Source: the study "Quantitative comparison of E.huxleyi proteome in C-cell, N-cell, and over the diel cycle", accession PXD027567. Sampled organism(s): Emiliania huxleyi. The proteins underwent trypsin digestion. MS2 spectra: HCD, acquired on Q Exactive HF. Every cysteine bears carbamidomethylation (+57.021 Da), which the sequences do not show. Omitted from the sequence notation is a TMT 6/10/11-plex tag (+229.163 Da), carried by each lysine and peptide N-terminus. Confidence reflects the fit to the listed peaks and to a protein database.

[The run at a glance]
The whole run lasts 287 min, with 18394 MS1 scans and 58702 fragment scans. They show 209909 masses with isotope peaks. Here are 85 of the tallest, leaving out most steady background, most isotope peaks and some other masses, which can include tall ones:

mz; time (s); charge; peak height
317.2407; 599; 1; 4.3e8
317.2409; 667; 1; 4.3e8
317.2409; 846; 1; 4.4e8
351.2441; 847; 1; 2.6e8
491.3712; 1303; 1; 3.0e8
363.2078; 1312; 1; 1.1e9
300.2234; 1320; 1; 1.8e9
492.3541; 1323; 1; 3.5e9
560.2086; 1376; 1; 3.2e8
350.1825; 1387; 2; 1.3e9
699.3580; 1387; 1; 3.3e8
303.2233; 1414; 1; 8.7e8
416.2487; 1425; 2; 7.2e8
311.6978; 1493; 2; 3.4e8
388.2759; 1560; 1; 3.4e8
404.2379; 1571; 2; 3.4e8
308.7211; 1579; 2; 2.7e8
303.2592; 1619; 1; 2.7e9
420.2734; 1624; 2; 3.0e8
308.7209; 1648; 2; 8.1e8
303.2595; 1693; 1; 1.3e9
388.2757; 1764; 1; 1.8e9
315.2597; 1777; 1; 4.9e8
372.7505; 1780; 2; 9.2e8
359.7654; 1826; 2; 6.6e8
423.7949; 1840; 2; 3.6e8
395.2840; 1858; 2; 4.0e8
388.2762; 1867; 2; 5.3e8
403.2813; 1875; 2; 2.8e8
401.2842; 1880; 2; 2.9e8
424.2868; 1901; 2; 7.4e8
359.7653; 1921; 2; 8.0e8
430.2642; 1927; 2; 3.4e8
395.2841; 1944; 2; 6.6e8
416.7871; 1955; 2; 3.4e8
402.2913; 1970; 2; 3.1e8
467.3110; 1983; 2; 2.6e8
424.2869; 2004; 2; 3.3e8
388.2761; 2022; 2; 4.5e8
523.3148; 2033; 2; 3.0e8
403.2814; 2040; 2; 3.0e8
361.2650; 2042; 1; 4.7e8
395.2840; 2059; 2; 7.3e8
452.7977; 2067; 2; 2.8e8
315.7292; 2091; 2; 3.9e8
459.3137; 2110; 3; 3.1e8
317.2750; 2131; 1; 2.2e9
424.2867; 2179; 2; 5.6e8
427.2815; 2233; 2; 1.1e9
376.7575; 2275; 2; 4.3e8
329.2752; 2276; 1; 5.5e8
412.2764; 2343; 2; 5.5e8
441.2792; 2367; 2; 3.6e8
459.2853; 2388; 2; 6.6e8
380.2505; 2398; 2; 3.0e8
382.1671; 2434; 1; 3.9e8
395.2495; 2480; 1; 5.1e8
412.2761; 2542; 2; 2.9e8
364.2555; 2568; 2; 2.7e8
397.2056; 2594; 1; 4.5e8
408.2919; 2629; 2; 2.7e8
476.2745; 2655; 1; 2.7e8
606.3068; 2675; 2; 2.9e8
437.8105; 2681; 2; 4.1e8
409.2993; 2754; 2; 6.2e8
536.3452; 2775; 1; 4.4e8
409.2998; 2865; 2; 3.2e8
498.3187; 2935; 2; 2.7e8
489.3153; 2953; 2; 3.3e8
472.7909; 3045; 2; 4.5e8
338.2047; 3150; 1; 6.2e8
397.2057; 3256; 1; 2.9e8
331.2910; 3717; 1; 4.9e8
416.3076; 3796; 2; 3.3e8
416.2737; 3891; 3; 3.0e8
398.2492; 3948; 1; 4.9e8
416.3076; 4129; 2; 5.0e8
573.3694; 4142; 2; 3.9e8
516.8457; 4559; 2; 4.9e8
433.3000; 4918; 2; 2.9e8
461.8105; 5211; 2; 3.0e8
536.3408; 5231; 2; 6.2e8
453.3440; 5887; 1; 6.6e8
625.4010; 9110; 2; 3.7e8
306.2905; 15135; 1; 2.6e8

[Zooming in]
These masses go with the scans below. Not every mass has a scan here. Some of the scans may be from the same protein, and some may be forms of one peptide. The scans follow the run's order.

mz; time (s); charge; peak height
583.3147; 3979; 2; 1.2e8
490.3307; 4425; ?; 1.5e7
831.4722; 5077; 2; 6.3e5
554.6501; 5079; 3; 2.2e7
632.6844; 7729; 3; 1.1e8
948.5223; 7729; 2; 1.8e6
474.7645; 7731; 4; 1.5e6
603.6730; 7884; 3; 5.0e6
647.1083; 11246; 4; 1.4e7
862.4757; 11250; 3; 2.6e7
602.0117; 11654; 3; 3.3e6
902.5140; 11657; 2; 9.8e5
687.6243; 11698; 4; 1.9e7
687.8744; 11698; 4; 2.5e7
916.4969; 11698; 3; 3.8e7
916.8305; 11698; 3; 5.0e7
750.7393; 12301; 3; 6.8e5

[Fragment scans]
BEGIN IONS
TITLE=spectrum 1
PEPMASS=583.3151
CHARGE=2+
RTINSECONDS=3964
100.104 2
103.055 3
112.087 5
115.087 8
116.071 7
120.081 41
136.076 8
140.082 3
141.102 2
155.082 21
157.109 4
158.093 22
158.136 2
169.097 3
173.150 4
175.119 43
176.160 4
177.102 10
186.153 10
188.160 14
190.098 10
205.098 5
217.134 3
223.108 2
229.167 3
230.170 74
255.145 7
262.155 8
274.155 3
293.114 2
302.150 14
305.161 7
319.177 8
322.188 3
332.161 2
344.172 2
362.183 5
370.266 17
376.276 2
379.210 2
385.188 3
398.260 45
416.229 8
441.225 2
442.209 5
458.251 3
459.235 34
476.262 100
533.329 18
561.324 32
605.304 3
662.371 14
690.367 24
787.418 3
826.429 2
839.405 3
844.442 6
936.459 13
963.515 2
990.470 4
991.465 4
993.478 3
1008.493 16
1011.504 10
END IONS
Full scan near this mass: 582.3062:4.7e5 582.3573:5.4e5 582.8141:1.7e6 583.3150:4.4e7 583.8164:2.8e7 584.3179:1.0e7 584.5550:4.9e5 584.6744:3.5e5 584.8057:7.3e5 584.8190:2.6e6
Interpreted peaks: y1+ +R (175.119); y2+ +F (322.188); y3+ +G (379.210); y4+ +P (476.262); y5+ +E (605.304); y7+ +AY (839.405); b2+ +PA (398.260); b3+ +Y (561.324); b4+ +E (690.367); b5+ +P (787.418); b6+ +G (844.442); y1-H2O+ (157.109); y1-NH3+ (158.093); y2-NH3+ (305.161); y3-NH3+ (362.183); y4-H2O+ (458.251); y4-NH3+ (459.235); b6-H2O+ (826.429); a2+ (370.266); a3+ (533.329); a4+ (662.371); int. PG (155.082); int. GF-CO (177.102); int. GF (205.098); int. YE (293.114); int. PGF (302.150); Imm-R-NH3 (112.087); Imm-F (120.081); Imm-Y (136.076); tag ion (230.170)
Ranked matches:
  PAYEPGFR	0.99
Protein: Multifunctional fusion protein (rbcS, Q4G3F3)

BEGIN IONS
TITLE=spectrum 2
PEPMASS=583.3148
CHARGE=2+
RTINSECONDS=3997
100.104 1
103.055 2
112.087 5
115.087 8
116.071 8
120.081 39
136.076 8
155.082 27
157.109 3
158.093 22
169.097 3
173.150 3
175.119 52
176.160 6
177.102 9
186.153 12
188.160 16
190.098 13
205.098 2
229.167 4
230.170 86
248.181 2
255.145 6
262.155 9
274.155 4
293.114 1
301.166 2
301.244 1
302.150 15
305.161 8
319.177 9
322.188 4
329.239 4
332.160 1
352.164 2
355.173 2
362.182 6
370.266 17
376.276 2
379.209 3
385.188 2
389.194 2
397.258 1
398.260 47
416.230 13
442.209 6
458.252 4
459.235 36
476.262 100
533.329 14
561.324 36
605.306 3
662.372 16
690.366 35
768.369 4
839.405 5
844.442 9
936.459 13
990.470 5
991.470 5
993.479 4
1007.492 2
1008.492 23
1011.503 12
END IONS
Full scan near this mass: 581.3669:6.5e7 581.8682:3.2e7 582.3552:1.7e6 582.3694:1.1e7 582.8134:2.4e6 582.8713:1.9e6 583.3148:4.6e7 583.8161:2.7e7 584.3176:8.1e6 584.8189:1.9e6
Same precursor as scan 1. Recurring here: that scan's b4+, b6+, y1+, y2+, y3+, y4+, y5+ and y7+.
Interpreted peaks: y1+ +R (175.119); y2+ +F (322.188); y3+ +G (379.209); y4+ +P (476.262); y5+ +E (605.306); y6+ +Y (768.369); y7+ +A (839.405); b2+ +PA (398.260); b3+ +Y (561.324); b4+ +E (690.366); b6+ +PG (844.442); y1-H2O+ (157.109); y1-NH3+ (158.093); y2-NH3+ (305.161); y3-NH3+ (362.182); y4-H2O+ (458.252); y4-NH3+ (459.235); a2+ (370.266); a3+ (533.329); a4+ (662.372); int. PG (155.082); int. GF-CO (177.102); int. GF (205.098); int. YE (293.114); int. PGF (302.150); Imm-R-NH3 (112.087); Imm-F (120.081); Imm-Y (136.076); tag ion (230.170)
Ranked matches:
  PAYEPGFR	0.99
Protein: Multifunctional fusion protein (rbcS, Q4G3F3)

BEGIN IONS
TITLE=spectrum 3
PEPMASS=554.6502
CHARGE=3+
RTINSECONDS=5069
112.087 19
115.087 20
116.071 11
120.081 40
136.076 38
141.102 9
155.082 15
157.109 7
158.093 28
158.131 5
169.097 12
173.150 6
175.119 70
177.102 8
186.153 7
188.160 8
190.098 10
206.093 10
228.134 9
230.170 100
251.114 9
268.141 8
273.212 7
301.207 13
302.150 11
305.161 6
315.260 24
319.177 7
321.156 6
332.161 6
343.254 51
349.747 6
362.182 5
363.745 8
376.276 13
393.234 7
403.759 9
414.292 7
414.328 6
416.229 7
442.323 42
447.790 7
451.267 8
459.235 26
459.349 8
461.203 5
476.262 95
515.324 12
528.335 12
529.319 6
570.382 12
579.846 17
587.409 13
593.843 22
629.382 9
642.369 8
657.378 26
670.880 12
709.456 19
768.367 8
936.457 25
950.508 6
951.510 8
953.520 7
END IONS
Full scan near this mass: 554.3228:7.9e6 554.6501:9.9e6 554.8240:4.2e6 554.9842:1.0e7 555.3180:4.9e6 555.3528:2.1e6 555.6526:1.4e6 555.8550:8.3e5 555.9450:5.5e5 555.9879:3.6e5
Relative to scan 2, this peptide measures about 496.31 Da heavier. Recurring here: scan 2's y1+, y4+ and y6+.
Interpreted peaks: y1+ +R (175.119); y4+ +PGF (476.262); y6+ +YE (768.367); y8+ +PA (936.457); b1+ +I (343.254); b2+ +V (442.323); b3+ +Q (570.382); b4++ +R (363.745); b6++ +PA (447.790); b7++ +Y (529.319); b8++ +E (593.843); b9++ +P (642.369); b10++ +G (670.880); y1-H2O+ (157.109); y1-NH3+ (158.093); y2-NH3+ (305.161); y3-NH3+ (362.182); y4-NH3+ (459.235); b4-NH3+ (709.456); b5-NH3++ (403.759); a1+ (315.260); a2+ (414.328); int. PA-CO (141.102); int. PG (155.082); int. PA (169.097); int. VQ (228.134); int. PGF (302.150); int. PAY (332.161); int. PAYE (461.203); Imm-R-NH3 (112.087); Imm-F (120.081); Imm-Y (136.076); tag ion (230.170)
Ranked matches:
  IVQRPAYEPGFR	0.99
Protein: Multifunctional fusion protein (rbcS, Q4G3F3)

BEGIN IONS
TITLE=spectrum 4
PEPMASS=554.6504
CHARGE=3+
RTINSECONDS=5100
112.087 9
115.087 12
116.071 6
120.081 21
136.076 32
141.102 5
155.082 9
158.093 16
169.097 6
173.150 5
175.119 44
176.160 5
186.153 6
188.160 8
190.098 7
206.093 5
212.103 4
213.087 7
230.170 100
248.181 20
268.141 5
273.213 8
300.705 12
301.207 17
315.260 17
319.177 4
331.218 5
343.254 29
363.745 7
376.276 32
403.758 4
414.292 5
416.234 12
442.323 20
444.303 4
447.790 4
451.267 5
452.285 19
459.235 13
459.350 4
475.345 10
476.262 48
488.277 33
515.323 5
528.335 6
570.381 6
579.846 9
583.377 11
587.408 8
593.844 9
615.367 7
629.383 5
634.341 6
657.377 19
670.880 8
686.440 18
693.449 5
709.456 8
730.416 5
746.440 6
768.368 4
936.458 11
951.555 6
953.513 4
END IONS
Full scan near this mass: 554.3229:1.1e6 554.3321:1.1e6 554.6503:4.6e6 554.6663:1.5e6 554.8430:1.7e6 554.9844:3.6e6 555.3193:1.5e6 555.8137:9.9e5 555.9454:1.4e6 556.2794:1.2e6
Same precursor as scan 3. Recurring here: that scan's b4++, b6++, b8++, b10++, y1+, y4+, y6+ and y8+.
Interpreted peaks: y1+ +R (175.119); y4+ +PGF (476.262); y6+ +YE (768.368); y8+ +PA (936.458); b1+ +I (343.254); b2+ +V (442.323); b3+ +Q (570.381); b4++ +R (363.745); b6++ +PA (447.790); b8++ +YE (593.844); b10++ +PG (670.880); y1-NH3+ (158.093); y4-NH3+ (459.235); b4-NH3+ (709.456); b5-NH3++ (403.758); a1+ (315.260); Imm-R-NH3 (112.087); Imm-F (120.081); Imm-Y (136.076); tag ion (230.170)
Ranked matches:
  IVQRPAYEPGFR	0.99
Protein: Multifunctional fusion protein (rbcS, Q4G3F3)

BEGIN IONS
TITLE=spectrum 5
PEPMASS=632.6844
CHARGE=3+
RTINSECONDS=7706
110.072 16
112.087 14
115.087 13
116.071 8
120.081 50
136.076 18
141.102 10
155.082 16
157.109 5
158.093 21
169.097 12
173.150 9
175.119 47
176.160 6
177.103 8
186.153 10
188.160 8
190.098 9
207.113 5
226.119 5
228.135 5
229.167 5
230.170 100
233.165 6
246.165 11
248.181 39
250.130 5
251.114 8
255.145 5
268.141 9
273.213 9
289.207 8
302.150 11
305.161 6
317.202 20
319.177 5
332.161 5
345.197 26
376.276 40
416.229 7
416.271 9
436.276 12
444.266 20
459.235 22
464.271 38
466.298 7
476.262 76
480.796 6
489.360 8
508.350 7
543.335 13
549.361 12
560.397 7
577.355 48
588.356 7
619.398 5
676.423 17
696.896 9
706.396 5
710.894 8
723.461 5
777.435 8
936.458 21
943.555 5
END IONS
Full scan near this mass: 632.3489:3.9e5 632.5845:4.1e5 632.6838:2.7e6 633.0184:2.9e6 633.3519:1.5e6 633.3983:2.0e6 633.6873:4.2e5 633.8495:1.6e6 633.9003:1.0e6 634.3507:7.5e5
Against scan 4, the neutral mass is about 234.10 Da heavier. The peaks in common include scan 4's y1+, y4+ and y8+. Moved by the same mass, divided by the ion's charge: that scan's b1+ to 577.355 (b3+ here), b2+ to 676.423 (b4+ here), b4++ to 480.796 (b6++ here), b8++ to 710.894 (b10++ here).
Interpreted peaks: y1+ +R (175.119); y4+ +PGF (476.262); y8+ (936.458); b1+ +S (317.202); b2+ +F (464.271); b3+ +I (577.355); b4+ +V (676.423); b6++ +QR (480.796); b10++ (710.894); y1-H2O+ (157.109); y1-NH3+ (158.093); y2-NH3+ (305.161); y4-NH3+ (459.235); b6-NH3+ (943.555); a1+ (289.207); a2+ (436.276); a3+ (549.361); int. PA-CO (141.102); int. PG (155.082); int. PA (169.097); int. VQ (228.135); int. PGF (302.150); int. PAY (332.161); Imm-R-NH3 (112.087); Imm-F (120.081); Imm-Y (136.076); tag ion (230.170)
Ranked matches:
  SFIVQRPAYEPGFR	0.99
Protein: Multifunctional fusion protein (rbcS, Q4G3F3)

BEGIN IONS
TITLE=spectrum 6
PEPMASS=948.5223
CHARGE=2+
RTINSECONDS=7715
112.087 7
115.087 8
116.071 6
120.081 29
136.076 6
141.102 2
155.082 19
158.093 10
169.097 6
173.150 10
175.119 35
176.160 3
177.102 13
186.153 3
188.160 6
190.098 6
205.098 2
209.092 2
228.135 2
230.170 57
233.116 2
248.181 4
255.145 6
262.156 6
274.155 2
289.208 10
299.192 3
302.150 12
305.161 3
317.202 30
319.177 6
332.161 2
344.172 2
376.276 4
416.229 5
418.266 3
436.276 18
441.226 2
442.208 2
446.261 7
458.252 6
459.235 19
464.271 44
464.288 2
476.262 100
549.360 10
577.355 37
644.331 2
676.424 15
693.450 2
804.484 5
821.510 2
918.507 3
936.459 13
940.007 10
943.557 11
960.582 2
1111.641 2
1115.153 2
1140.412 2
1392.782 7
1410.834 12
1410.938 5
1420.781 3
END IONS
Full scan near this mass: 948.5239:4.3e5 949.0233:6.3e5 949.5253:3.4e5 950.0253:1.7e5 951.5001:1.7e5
The same neutral mass as scan 5, at another charge and at about the same time. The peaks in common include scan 5's b1+, b2+, b3+, b4+, y1+, y4+ and y8+.
Interpreted peaks: y1+ +R (175.119); y4+ +PGF (476.262); y8+ (936.459); b1+ +S (317.202); b2+ +F (464.271); b3+ +I (577.355); b4+ +V (676.424); b5+ +Q (804.484); b6+ +R (960.582); b10+ (1420.781); y1-NH3+ (158.093); y2-NH3+ (305.161); y4-H2O+ (458.252); y4-NH3+ (459.235); b2-H2O+ (446.261); b6-NH3+ (943.557); b8-NH3+ (1111.641); a1+ (289.208); a2+ (436.276); a3+ (549.360); a10+ (1392.782); precursor-NH3++ (940.007); int. PA-CO (141.102); int. PG (155.082); int. PA (169.097); int. GF-CO (177.102); int. GF (205.098); int. VQ (228.135); int. PGF (302.150); int. PAY (332.161); Imm-R-NH3 (112.087); Imm-F (120.081); Imm-Y (136.076); tag ion (230.170)
Ranked matches:
  SFIVQRPAYEPGFR	0.99
Protein: Multifunctional fusion protein (rbcS, Q4G3F3)

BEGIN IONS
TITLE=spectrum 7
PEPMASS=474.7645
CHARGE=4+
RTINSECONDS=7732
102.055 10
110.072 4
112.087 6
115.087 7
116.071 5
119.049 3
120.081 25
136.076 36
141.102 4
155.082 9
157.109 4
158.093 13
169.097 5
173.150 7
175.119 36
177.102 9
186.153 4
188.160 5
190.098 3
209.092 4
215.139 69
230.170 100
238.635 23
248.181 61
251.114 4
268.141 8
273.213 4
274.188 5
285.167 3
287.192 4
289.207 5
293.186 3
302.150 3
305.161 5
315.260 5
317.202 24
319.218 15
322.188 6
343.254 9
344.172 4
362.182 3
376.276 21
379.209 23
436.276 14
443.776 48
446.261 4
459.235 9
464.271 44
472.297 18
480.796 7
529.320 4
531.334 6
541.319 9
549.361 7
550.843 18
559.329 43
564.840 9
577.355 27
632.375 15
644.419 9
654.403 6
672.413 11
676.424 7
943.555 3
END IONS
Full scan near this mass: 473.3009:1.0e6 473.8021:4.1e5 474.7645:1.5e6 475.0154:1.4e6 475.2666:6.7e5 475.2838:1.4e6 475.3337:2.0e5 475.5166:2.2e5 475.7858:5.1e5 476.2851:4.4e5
The same neutral mass as scan 6, at another charge and at about the same time. Shared peaks include that scan's b1+, b2+, b3+, b4+ and y1+.
Interpreted peaks: y1+ +R (175.119); y2+ +F (322.188); y3+ +G (379.209); y4++ +P (238.635); b1+ +S (317.202); b2+ +F (464.271); b3+ +I (577.355); b4+ +V (676.424); b6++ +QR (480.796); b7++ +P (529.320); b8++ +A (564.840); y1-H2O+ (157.109); y1-NH3+ (158.093); y2-NH3+ (305.161); y3-NH3+ (362.182); y4-NH3+ (459.235); b2-H2O+ (446.261); b6-NH3+ (943.555); a1+ (289.207); a2+ (436.276); a3+ (549.361); int. PGF (302.150); Imm-E (102.055); Imm-R-NH3 (112.087); Imm-F (120.081); Imm-Y (136.076); tag ion (230.170)
Ranked matches:
  SFIVQRPAYEPGFR	0.99
Protein: Multifunctional fusion protein (rbcS, Q4G3F3)

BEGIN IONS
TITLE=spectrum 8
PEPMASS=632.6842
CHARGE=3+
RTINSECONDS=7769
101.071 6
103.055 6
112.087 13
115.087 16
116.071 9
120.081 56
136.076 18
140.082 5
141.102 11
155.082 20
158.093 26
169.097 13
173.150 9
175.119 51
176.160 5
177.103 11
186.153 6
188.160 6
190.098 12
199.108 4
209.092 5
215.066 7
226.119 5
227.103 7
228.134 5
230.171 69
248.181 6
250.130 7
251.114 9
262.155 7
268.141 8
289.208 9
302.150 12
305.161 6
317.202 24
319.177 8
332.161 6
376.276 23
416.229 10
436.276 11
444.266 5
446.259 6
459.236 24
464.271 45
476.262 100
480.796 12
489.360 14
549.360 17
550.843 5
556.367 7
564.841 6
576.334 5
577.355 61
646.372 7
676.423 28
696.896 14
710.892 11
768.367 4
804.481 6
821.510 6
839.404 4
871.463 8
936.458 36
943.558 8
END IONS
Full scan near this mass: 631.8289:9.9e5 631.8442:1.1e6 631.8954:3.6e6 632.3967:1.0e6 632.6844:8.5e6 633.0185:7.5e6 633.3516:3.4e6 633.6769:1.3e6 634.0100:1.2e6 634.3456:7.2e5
The same precursor as scan 5. Shared peaks include that scan's b2+, b3+, b4+, b6++, b10++, y1+, y4+ and y8+.
Interpreted peaks: y1+ +R (175.119); y4+ +PGF (476.262); y6+ +YE (768.367); y7+ +A (839.404); y8+ +P (936.458); b1+ +S (317.202); b2+ +F (464.271); b3+ +I (577.355); b4+ +V (676.423); b5+ +Q (804.481); b6++ +R (480.796); b8++ +PA (564.841); b9++ +Y (646.372); b10++ +E (710.892); y1-NH3+ (158.093); y2-NH3+ (305.161); y4-NH3+ (459.236); b2-H2O+ (446.259); b6-NH3+ (943.558); a1+ (289.208); a2+ (436.276); a3+ (549.360); int. PA-CO (141.102); int. PG (155.082); int. PA (169.097); int. EP-CO (199.108); int. EP-H2O (209.092); int. EP (227.103); int. VQ (228.134); int. PGF (302.150); int. PAY (332.161); Imm-Q (101.071); Imm-R-NH3 (112.087); Imm-F (120.081); Imm-Y (136.076); tag ion (230.171)
Ranked matches:
  SFIVQRPAYEPGFR	0.99
Protein: Multifunctional fusion protein (rbcS, Q4G3F3)

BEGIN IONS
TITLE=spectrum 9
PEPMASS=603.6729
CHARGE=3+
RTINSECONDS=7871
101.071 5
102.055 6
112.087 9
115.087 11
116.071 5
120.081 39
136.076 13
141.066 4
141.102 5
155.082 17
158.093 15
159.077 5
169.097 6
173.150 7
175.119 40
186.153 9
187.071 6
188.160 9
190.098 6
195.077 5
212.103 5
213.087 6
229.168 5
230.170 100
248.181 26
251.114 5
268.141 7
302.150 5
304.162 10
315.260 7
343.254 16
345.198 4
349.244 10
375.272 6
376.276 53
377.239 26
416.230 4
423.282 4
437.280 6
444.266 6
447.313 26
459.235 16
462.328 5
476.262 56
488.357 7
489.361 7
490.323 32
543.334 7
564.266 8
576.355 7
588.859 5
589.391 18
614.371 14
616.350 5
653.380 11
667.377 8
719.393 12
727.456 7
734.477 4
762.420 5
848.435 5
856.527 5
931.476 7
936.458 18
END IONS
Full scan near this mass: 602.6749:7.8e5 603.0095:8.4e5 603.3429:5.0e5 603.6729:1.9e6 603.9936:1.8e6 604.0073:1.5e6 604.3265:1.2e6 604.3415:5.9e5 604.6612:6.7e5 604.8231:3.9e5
Relative to scan 7, the neutral mass is about 87.03 Da lighter. The peaks in common include scan 7's y1+. Shifted by that mass, divided by the ion's charge: that scan's b2+ to 377.239 (b1+ here), b3+ to 490.323 (b2+ here), b4+ to 589.391 (b3+ here), b6++ to 437.280 (b5++ here).
Interpreted peaks: y1+ +R (175.119); y4+ +PGF (476.262); y8+ (936.458); b1+ +F (377.239); b2+ +I (490.323); b3+ +V (589.391); b5++ +QR (437.280); b9++ (667.377); y1-NH3+ (158.093); y4-NH3+ (459.235); b5-NH3+ (856.527); a1+ (349.244); a2+ (462.328); int. PGF (302.150); Imm-Q (101.071); Imm-E (102.055); Imm-R-NH3 (112.087); Imm-F (120.081); Imm-Y (136.076); tag ion (230.170)
Ranked matches:
  FIVQRPAYEPGFR	0.99
Protein: Multifunctional fusion protein (rbcS, Q4G3F3)

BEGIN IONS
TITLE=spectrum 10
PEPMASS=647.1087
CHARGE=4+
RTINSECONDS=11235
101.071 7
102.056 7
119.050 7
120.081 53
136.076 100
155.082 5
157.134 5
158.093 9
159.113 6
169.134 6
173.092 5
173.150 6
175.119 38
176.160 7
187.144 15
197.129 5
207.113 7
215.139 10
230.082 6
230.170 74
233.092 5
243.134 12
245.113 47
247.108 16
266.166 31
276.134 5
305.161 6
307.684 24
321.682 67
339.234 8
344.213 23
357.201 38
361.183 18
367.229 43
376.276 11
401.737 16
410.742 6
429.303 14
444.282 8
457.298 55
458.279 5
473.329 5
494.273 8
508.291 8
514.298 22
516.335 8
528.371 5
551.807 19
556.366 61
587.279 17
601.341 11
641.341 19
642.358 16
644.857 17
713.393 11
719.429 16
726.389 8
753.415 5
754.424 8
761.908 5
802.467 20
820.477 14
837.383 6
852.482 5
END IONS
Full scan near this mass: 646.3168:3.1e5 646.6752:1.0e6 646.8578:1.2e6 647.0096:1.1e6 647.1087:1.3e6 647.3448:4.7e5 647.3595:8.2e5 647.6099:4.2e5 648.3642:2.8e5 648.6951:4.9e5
Interpreted peaks: y1+ +R (175.119); y3+ +GE (361.183); y5+ +PE (587.279); y7++ +AK (508.291); y8++ +S (551.807); y9++ +V (601.341); y10++ +S (644.857); y11++ +Y (726.389); y12++ +A (761.908); b1+ +N (344.213); b2+ +L (457.298); b3+ +V (556.366); b4+ +Y (719.429); b5+ +T (820.477); y1-NH3+ (158.093); b5-H2O+ (802.467); a2+ (429.303); a3+ (528.371); precursor-H2O++++ (642.358); int. TL-CO (187.144); int. TL-H2O (197.129); int. TL (215.139); int. LE (243.134); int. SAK (516.335); Imm-E (102.056); Imm-Y (136.076); tag ion (230.170)
Ranked matches:
  NLVYTLEAYSVSAKPEGER with an M+1 precursor	0.99
Protein: Multifunctional fusion protein (rbcS, Q4G3F3)

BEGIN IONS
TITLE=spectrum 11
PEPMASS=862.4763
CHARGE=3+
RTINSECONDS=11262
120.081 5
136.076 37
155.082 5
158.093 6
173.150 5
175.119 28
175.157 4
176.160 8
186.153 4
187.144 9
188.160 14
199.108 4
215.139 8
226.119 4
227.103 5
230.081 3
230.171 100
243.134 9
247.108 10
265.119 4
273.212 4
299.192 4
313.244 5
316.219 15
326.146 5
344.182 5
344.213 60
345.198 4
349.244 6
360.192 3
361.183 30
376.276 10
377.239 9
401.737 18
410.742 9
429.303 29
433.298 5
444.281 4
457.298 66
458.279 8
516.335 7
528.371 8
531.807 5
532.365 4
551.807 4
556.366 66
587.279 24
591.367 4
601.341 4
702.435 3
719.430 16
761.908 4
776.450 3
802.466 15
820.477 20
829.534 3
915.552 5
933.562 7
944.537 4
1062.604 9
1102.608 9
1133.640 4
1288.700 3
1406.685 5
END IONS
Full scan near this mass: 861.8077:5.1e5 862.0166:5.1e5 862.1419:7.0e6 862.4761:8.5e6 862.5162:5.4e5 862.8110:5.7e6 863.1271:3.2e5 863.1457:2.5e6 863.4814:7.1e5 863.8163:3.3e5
Interpreted peaks: y1+ +R (175.119); y3+ +GE (361.183); y5+ +PE (587.279); y6+ +K (944.537); y8+ +SA (1102.608); y8++ (551.807); y9++ +V (601.341); y10+ +S (1288.700); y12++ +AY (761.908); b1+ +N (344.213); b2+ +L (457.298); b3+ +V (556.366); b4+ +Y (719.430); b5+ +T (820.477); b6+ +L (933.562); b7+ +E (1062.604); b8+ +A (1133.640); y1-NH3+ (158.093); b5-H2O+ (802.466); b6-H2O+ (915.552); a1+ (316.219); a2+ (429.303); a3+ (528.371); int. TL-CO (187.144); int. PE-CO (199.108); int. TL (215.139); int. PE (227.103); int. LE (243.134); int. YT-H2O (247.108); int. YT (265.119); int. TLE (344.182); int. SAK (516.335); Imm-Y (136.076); tag ion (230.171)
Ranked matches:
  NLVYTLEAYSVSAKPEGER with an M+1 precursor	0.99
Protein: Multifunctional fusion protein (rbcS, Q4G3F3)

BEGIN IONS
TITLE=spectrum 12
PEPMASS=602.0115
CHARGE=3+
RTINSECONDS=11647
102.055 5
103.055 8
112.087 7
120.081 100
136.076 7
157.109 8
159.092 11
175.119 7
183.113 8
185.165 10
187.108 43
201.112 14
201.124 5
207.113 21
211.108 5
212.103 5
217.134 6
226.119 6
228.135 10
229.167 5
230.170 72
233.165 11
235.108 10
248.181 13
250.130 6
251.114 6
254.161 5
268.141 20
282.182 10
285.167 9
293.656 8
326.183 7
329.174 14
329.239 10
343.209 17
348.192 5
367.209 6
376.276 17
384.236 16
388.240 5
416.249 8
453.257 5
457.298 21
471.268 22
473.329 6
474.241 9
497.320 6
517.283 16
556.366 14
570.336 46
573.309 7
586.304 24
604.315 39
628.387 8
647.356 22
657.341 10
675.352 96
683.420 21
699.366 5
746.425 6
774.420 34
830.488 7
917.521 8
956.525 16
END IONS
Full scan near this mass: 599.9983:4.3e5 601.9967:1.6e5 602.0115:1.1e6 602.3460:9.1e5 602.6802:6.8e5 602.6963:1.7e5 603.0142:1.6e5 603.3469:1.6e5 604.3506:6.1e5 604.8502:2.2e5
Interpreted peaks: y2+ +PA (187.108); y3+ +R (343.209); y4+ +Q (471.268); y5+ +V (570.336); y6+ +I (683.420); y7+ +F (830.488); y8+ +S (917.521); b2+ +GT (388.240); b3+ +E (517.283); b4+ +S (604.315); b5+ +A (675.352); b6+ +V (774.420); y3-NH3+ (326.183); y4-H2O+ (453.257); b4-H2O+ (586.304); b5-H2O+ (657.341); b8-H2O+ (956.525); a5+ (647.356); a6+ (746.425); int. LS-H2O (183.113); int. LS (201.124); int. SF-CO (207.113); int. VQ (228.135); int. SF (235.108); int. RP (254.161); int. QR (285.167); int. LSF (348.192); int. VQR (384.236); int. IVQR (497.320); Imm-E (102.055); Imm-R-NH3 (112.087); Imm-F (120.081); tag ion (230.170)
Ranked matches:
  GTESAVLSFIVQRPA	0.99
Protein: Multifunctional fusion protein (rbcS, Q4G3F3)

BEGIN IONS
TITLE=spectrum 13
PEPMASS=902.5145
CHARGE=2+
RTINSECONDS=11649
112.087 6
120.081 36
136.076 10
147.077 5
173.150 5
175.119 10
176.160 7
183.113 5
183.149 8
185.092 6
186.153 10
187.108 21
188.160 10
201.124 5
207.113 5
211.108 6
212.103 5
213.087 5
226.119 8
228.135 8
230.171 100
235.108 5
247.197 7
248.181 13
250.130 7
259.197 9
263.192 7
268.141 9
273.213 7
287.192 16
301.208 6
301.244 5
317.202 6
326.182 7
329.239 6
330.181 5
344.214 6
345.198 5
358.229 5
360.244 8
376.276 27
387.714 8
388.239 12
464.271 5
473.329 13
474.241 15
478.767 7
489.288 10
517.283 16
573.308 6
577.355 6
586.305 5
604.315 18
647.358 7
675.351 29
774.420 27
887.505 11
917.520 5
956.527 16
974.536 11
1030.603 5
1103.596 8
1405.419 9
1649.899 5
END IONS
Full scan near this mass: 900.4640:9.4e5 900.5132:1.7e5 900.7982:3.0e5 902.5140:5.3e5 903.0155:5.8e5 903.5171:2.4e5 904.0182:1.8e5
Same neutral mass as scan 12, at another charge and at about the same time. Recurring here: that scan's b2+, b3+, b4+, b5+, b6+, y2+ and y8+.
Interpreted peaks: y2+ +PA (187.108); y8+ (917.520); y9+ +L (1030.603); b1+ +G (287.192); b2+ +T (388.239); b3+ +E (517.283); b4+ +S (604.315); b5+ +A (675.351); b6+ +V (774.420); b7+ +L (887.505); b8+ +S (974.536); y3-NH3+ (326.182); b4-H2O+ (586.305); b8-H2O+ (956.527); b9-H2O+ (1103.596); a1+ (259.197); a2+ (360.244); a3+ (489.288); a5+ (647.358); Imm-R-NH3 (112.087); Imm-F (120.081); tag ion (230.171)
Ranked matches:
  GTESAVLSFIVQRPA	0.99
Protein: Multifunctional fusion protein (rbcS, Q4G3F3)

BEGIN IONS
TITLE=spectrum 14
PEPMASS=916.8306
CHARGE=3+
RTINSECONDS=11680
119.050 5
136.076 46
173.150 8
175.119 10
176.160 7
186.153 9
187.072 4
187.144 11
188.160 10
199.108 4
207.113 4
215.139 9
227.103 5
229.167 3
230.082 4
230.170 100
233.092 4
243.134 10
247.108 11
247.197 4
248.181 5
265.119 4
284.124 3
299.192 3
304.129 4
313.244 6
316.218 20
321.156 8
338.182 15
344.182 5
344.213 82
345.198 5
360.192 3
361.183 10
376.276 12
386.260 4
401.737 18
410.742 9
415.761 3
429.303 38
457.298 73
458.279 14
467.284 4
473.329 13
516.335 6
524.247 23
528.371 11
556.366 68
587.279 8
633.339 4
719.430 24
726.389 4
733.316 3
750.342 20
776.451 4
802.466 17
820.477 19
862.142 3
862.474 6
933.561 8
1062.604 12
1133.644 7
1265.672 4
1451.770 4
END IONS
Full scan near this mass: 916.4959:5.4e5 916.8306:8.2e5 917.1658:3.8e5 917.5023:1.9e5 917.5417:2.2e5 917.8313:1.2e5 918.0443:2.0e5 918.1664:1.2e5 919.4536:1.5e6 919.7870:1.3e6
Interpreted peaks: y2+ +RY (338.182); y4+ +GE (524.247); y6+ +PE (750.342); y9+ +SAK (1265.672); y9++ (633.339); y11+ +SV (1451.770); y11++ (726.389); b1+ +N (344.213); b2+ +L (457.298); b3+ +V (556.366); b4+ +Y (719.430); b5+ +T (820.477); b6+ +L (933.561); b7+ +E (1062.604); b8+ +A (1133.644); y2-NH3+ (321.156); y6-NH3+ (733.316); b5-H2O+ (802.466); a1+ (316.218); a2+ (429.303); a3+ (528.371); int. EG (187.072); int. TL-CO (187.144); int. PE-CO (199.108); int. TL (215.139); int. PE (227.103); int. LE (243.134); int. YT-H2O (247.108); int. YT (265.119); int. PEG (284.124); int. TLE (344.182); int. SAK (516.335); Imm-Y (136.076); tag ion (230.170)
Ranked matches:
  NLVYTLEAYSVSAKPEGERY with an M+1 precursor	0.99
Protein: Multifunctional fusion protein (rbcS, Q4G3F3)

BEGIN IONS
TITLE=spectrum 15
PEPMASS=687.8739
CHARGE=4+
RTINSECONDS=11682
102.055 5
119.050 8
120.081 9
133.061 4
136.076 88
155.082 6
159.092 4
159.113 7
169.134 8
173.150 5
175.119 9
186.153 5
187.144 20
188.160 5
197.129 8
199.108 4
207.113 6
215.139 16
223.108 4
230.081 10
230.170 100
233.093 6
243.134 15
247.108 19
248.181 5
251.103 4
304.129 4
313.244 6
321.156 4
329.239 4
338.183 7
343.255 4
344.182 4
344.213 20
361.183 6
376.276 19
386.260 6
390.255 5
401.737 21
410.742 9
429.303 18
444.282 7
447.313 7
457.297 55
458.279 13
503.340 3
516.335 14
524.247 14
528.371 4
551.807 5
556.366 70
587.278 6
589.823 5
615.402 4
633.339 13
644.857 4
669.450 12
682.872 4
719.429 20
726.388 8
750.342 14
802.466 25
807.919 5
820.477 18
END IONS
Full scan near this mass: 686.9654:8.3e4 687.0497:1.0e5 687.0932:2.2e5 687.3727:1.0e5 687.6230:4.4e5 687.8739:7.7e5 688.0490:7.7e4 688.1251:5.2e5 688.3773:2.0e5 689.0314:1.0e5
Interpreted peaks: y2+ +RY (338.183); y4+ +GE (524.247); y6+ +PE (750.342); y8++ +AK (589.823); y9++ +S (633.339); y10++ +V (682.872); y11++ +S (726.388); y12++ +Y (807.919); b1+ +N (344.213); b2+ +L (457.297); b3+ +V (556.366); b4+ +Y (719.429); b5+ +T (820.477); y2-NH3+ (321.156); b5-H2O+ (802.466); a2+ (429.303); a3+ (528.371); int. TL-CO (187.144); int. TL-H2O (197.129); int. TL (215.139); int. YS-CO (223.108); int. YS-H2O (233.093); int. LE (243.134); int. YS (251.103); int. TLE (344.182); int. SAK (516.335); int. VSAK (615.402); Imm-E (102.055); Imm-Y (136.076); tag ion (230.170)
Ranked matches:
  NLVYTLEAYSVSAKPEGERY with an M+1 precursor	0.99
Protein: Multifunctional fusion protein (rbcS, Q4G3F3)

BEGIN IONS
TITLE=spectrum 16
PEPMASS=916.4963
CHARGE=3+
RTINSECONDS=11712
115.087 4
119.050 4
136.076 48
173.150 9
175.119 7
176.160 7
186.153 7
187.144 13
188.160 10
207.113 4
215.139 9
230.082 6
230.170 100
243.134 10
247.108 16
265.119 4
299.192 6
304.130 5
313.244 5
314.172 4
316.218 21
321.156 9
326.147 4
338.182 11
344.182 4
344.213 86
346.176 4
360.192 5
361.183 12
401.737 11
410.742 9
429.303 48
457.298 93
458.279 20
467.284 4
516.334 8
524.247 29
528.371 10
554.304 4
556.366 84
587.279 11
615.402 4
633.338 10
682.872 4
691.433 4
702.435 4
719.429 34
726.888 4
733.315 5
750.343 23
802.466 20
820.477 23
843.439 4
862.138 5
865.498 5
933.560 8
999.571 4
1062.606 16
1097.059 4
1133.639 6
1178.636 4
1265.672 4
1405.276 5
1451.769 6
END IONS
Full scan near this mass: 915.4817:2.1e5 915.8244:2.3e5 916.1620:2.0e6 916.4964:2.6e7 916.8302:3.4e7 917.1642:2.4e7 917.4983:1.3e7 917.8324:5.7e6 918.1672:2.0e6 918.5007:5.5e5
Interpreted peaks: y2+ +RY (338.182); y4+ +GE (524.247); y6+ +PE (750.343); y7++ +K (554.304); y8+ +A (1178.636); y9+ +S (1265.672); y9++ (633.338); y10++ +V (682.872); y11+ +S (1451.769); y13++ +AY (843.439); b1+ +N (344.213); b2+ +L (457.298); b3+ +V (556.366); b4+ +Y (719.429); b5+ +T (820.477); b6+ +L (933.560); b7+ +E (1062.606); b8+ +A (1133.639); b14++ (999.571); y2-NH3+ (321.156); y6-NH3+ (733.315); b5-H2O+ (802.466); a1+ (316.218); a2+ (429.303); a3+ (528.371); a4+ (691.433); int. TL-CO (187.144); int. TL (215.139); int. LE (243.134); int. YT-H2O (247.108); int. YT (265.119); int. LEA (314.172); int. TLE (344.182); int. SAK (516.334); int. VSAK (615.402); Imm-Y (136.076); tag ion (230.170)
Ranked matches:
  NLVYTLEAYSVSAKPEGERY	0.99
Protein: Multifunctional fusion protein (rbcS, Q4G3F3)

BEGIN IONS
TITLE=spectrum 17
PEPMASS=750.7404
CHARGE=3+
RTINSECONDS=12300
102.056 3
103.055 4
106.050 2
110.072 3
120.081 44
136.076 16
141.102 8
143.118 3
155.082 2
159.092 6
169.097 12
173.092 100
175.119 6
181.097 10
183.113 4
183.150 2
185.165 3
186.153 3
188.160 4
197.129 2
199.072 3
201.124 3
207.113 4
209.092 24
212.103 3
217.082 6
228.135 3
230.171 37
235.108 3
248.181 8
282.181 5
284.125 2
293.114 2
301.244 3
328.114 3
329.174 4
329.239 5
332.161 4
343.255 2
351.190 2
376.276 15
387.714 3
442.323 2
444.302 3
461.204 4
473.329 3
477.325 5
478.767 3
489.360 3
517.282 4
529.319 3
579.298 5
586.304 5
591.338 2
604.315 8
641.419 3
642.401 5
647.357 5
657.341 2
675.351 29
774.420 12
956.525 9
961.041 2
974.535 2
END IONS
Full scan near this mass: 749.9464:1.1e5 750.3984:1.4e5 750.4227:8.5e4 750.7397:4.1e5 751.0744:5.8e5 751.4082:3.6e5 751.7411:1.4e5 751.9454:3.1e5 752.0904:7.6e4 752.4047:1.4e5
Against scan 13, the neutral mass is about 446.18 Da heavier. Shared peaks include scan 13's b3+, b4+, b5+, b6+ and b8+.
Interpreted peaks: y2+ +PG (173.092); b3+ +GTE (517.282); b4+ +S (604.315); b5+ +A (675.351); b6+ +V (774.420); b8+ +LS (974.535); y2-H2O+ (155.082); y3-H2O+ (284.125); b4-H2O+ (586.304); b5-H2O+ (657.341); b8-H2O+ (956.525); a5+ (647.357); int. PA-CO (141.102); int. PA (169.097); int. LS-H2O (183.113); int. ES-H2O (199.072); int. LS (201.124); int. SF-CO (207.113); int. ES (217.082); int. VQ (228.135); int. SF (235.108); int. YE (293.114); int. PAY (332.161); int. PAYE (461.204); Imm-E (102.056); Imm-F (120.081); Imm-Y (136.076); tag ion (230.171)
Ranked matches:
  GTESAVLSFIVQRPAYEPG	0.85
Protein: Multifunctional fusion protein (rbcS, Q4G3F3)

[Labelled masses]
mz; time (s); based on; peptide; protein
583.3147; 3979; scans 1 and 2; PAYEPGFR; rbcS
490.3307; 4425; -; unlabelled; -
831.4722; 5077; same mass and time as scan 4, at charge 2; IVQRPAYEPGFR; rbcS
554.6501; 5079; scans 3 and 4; IVQRPAYEPGFR; rbcS
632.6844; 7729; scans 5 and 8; SFIVQRPAYEPGFR; rbcS
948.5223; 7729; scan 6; SFIVQRPAYEPGFR; rbcS
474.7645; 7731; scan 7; SFIVQRPAYEPGFR; rbcS
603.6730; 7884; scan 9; FIVQRPAYEPGFR; rbcS
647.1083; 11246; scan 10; NLVYTLEAYSVSAKPEGER with an M+1 precursor; rbcS
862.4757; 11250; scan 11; NLVYTLEAYSVSAKPEGER with an M+1 precursor; rbcS
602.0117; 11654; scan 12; GTESAVLSFIVQRPA; rbcS
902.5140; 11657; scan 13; GTESAVLSFIVQRPA; rbcS
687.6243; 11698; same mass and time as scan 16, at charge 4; NLVYTLEAYSVSAKPEGERY; rbcS
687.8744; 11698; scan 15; NLVYTLEAYSVSAKPEGERY with an M+1 precursor; rbcS
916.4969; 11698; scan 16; NLVYTLEAYSVSAKPEGERY; rbcS
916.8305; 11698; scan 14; NLVYTLEAYSVSAKPEGERY with an M+1 precursor; rbcS
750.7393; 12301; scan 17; GTESAVLSFIVQRPAYEPG; rbcS

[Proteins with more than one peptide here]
- Scans 1, 2, 3, 4, 5, 6, 7, 8, 9, 10, 11, 12, 13, 14, 15, 16 and 17: 8 peptides of Multifunctional fusion protein (rbcS, Q4G3F3). These scans cover residues 90-110 and 120-139 of its 139 residues.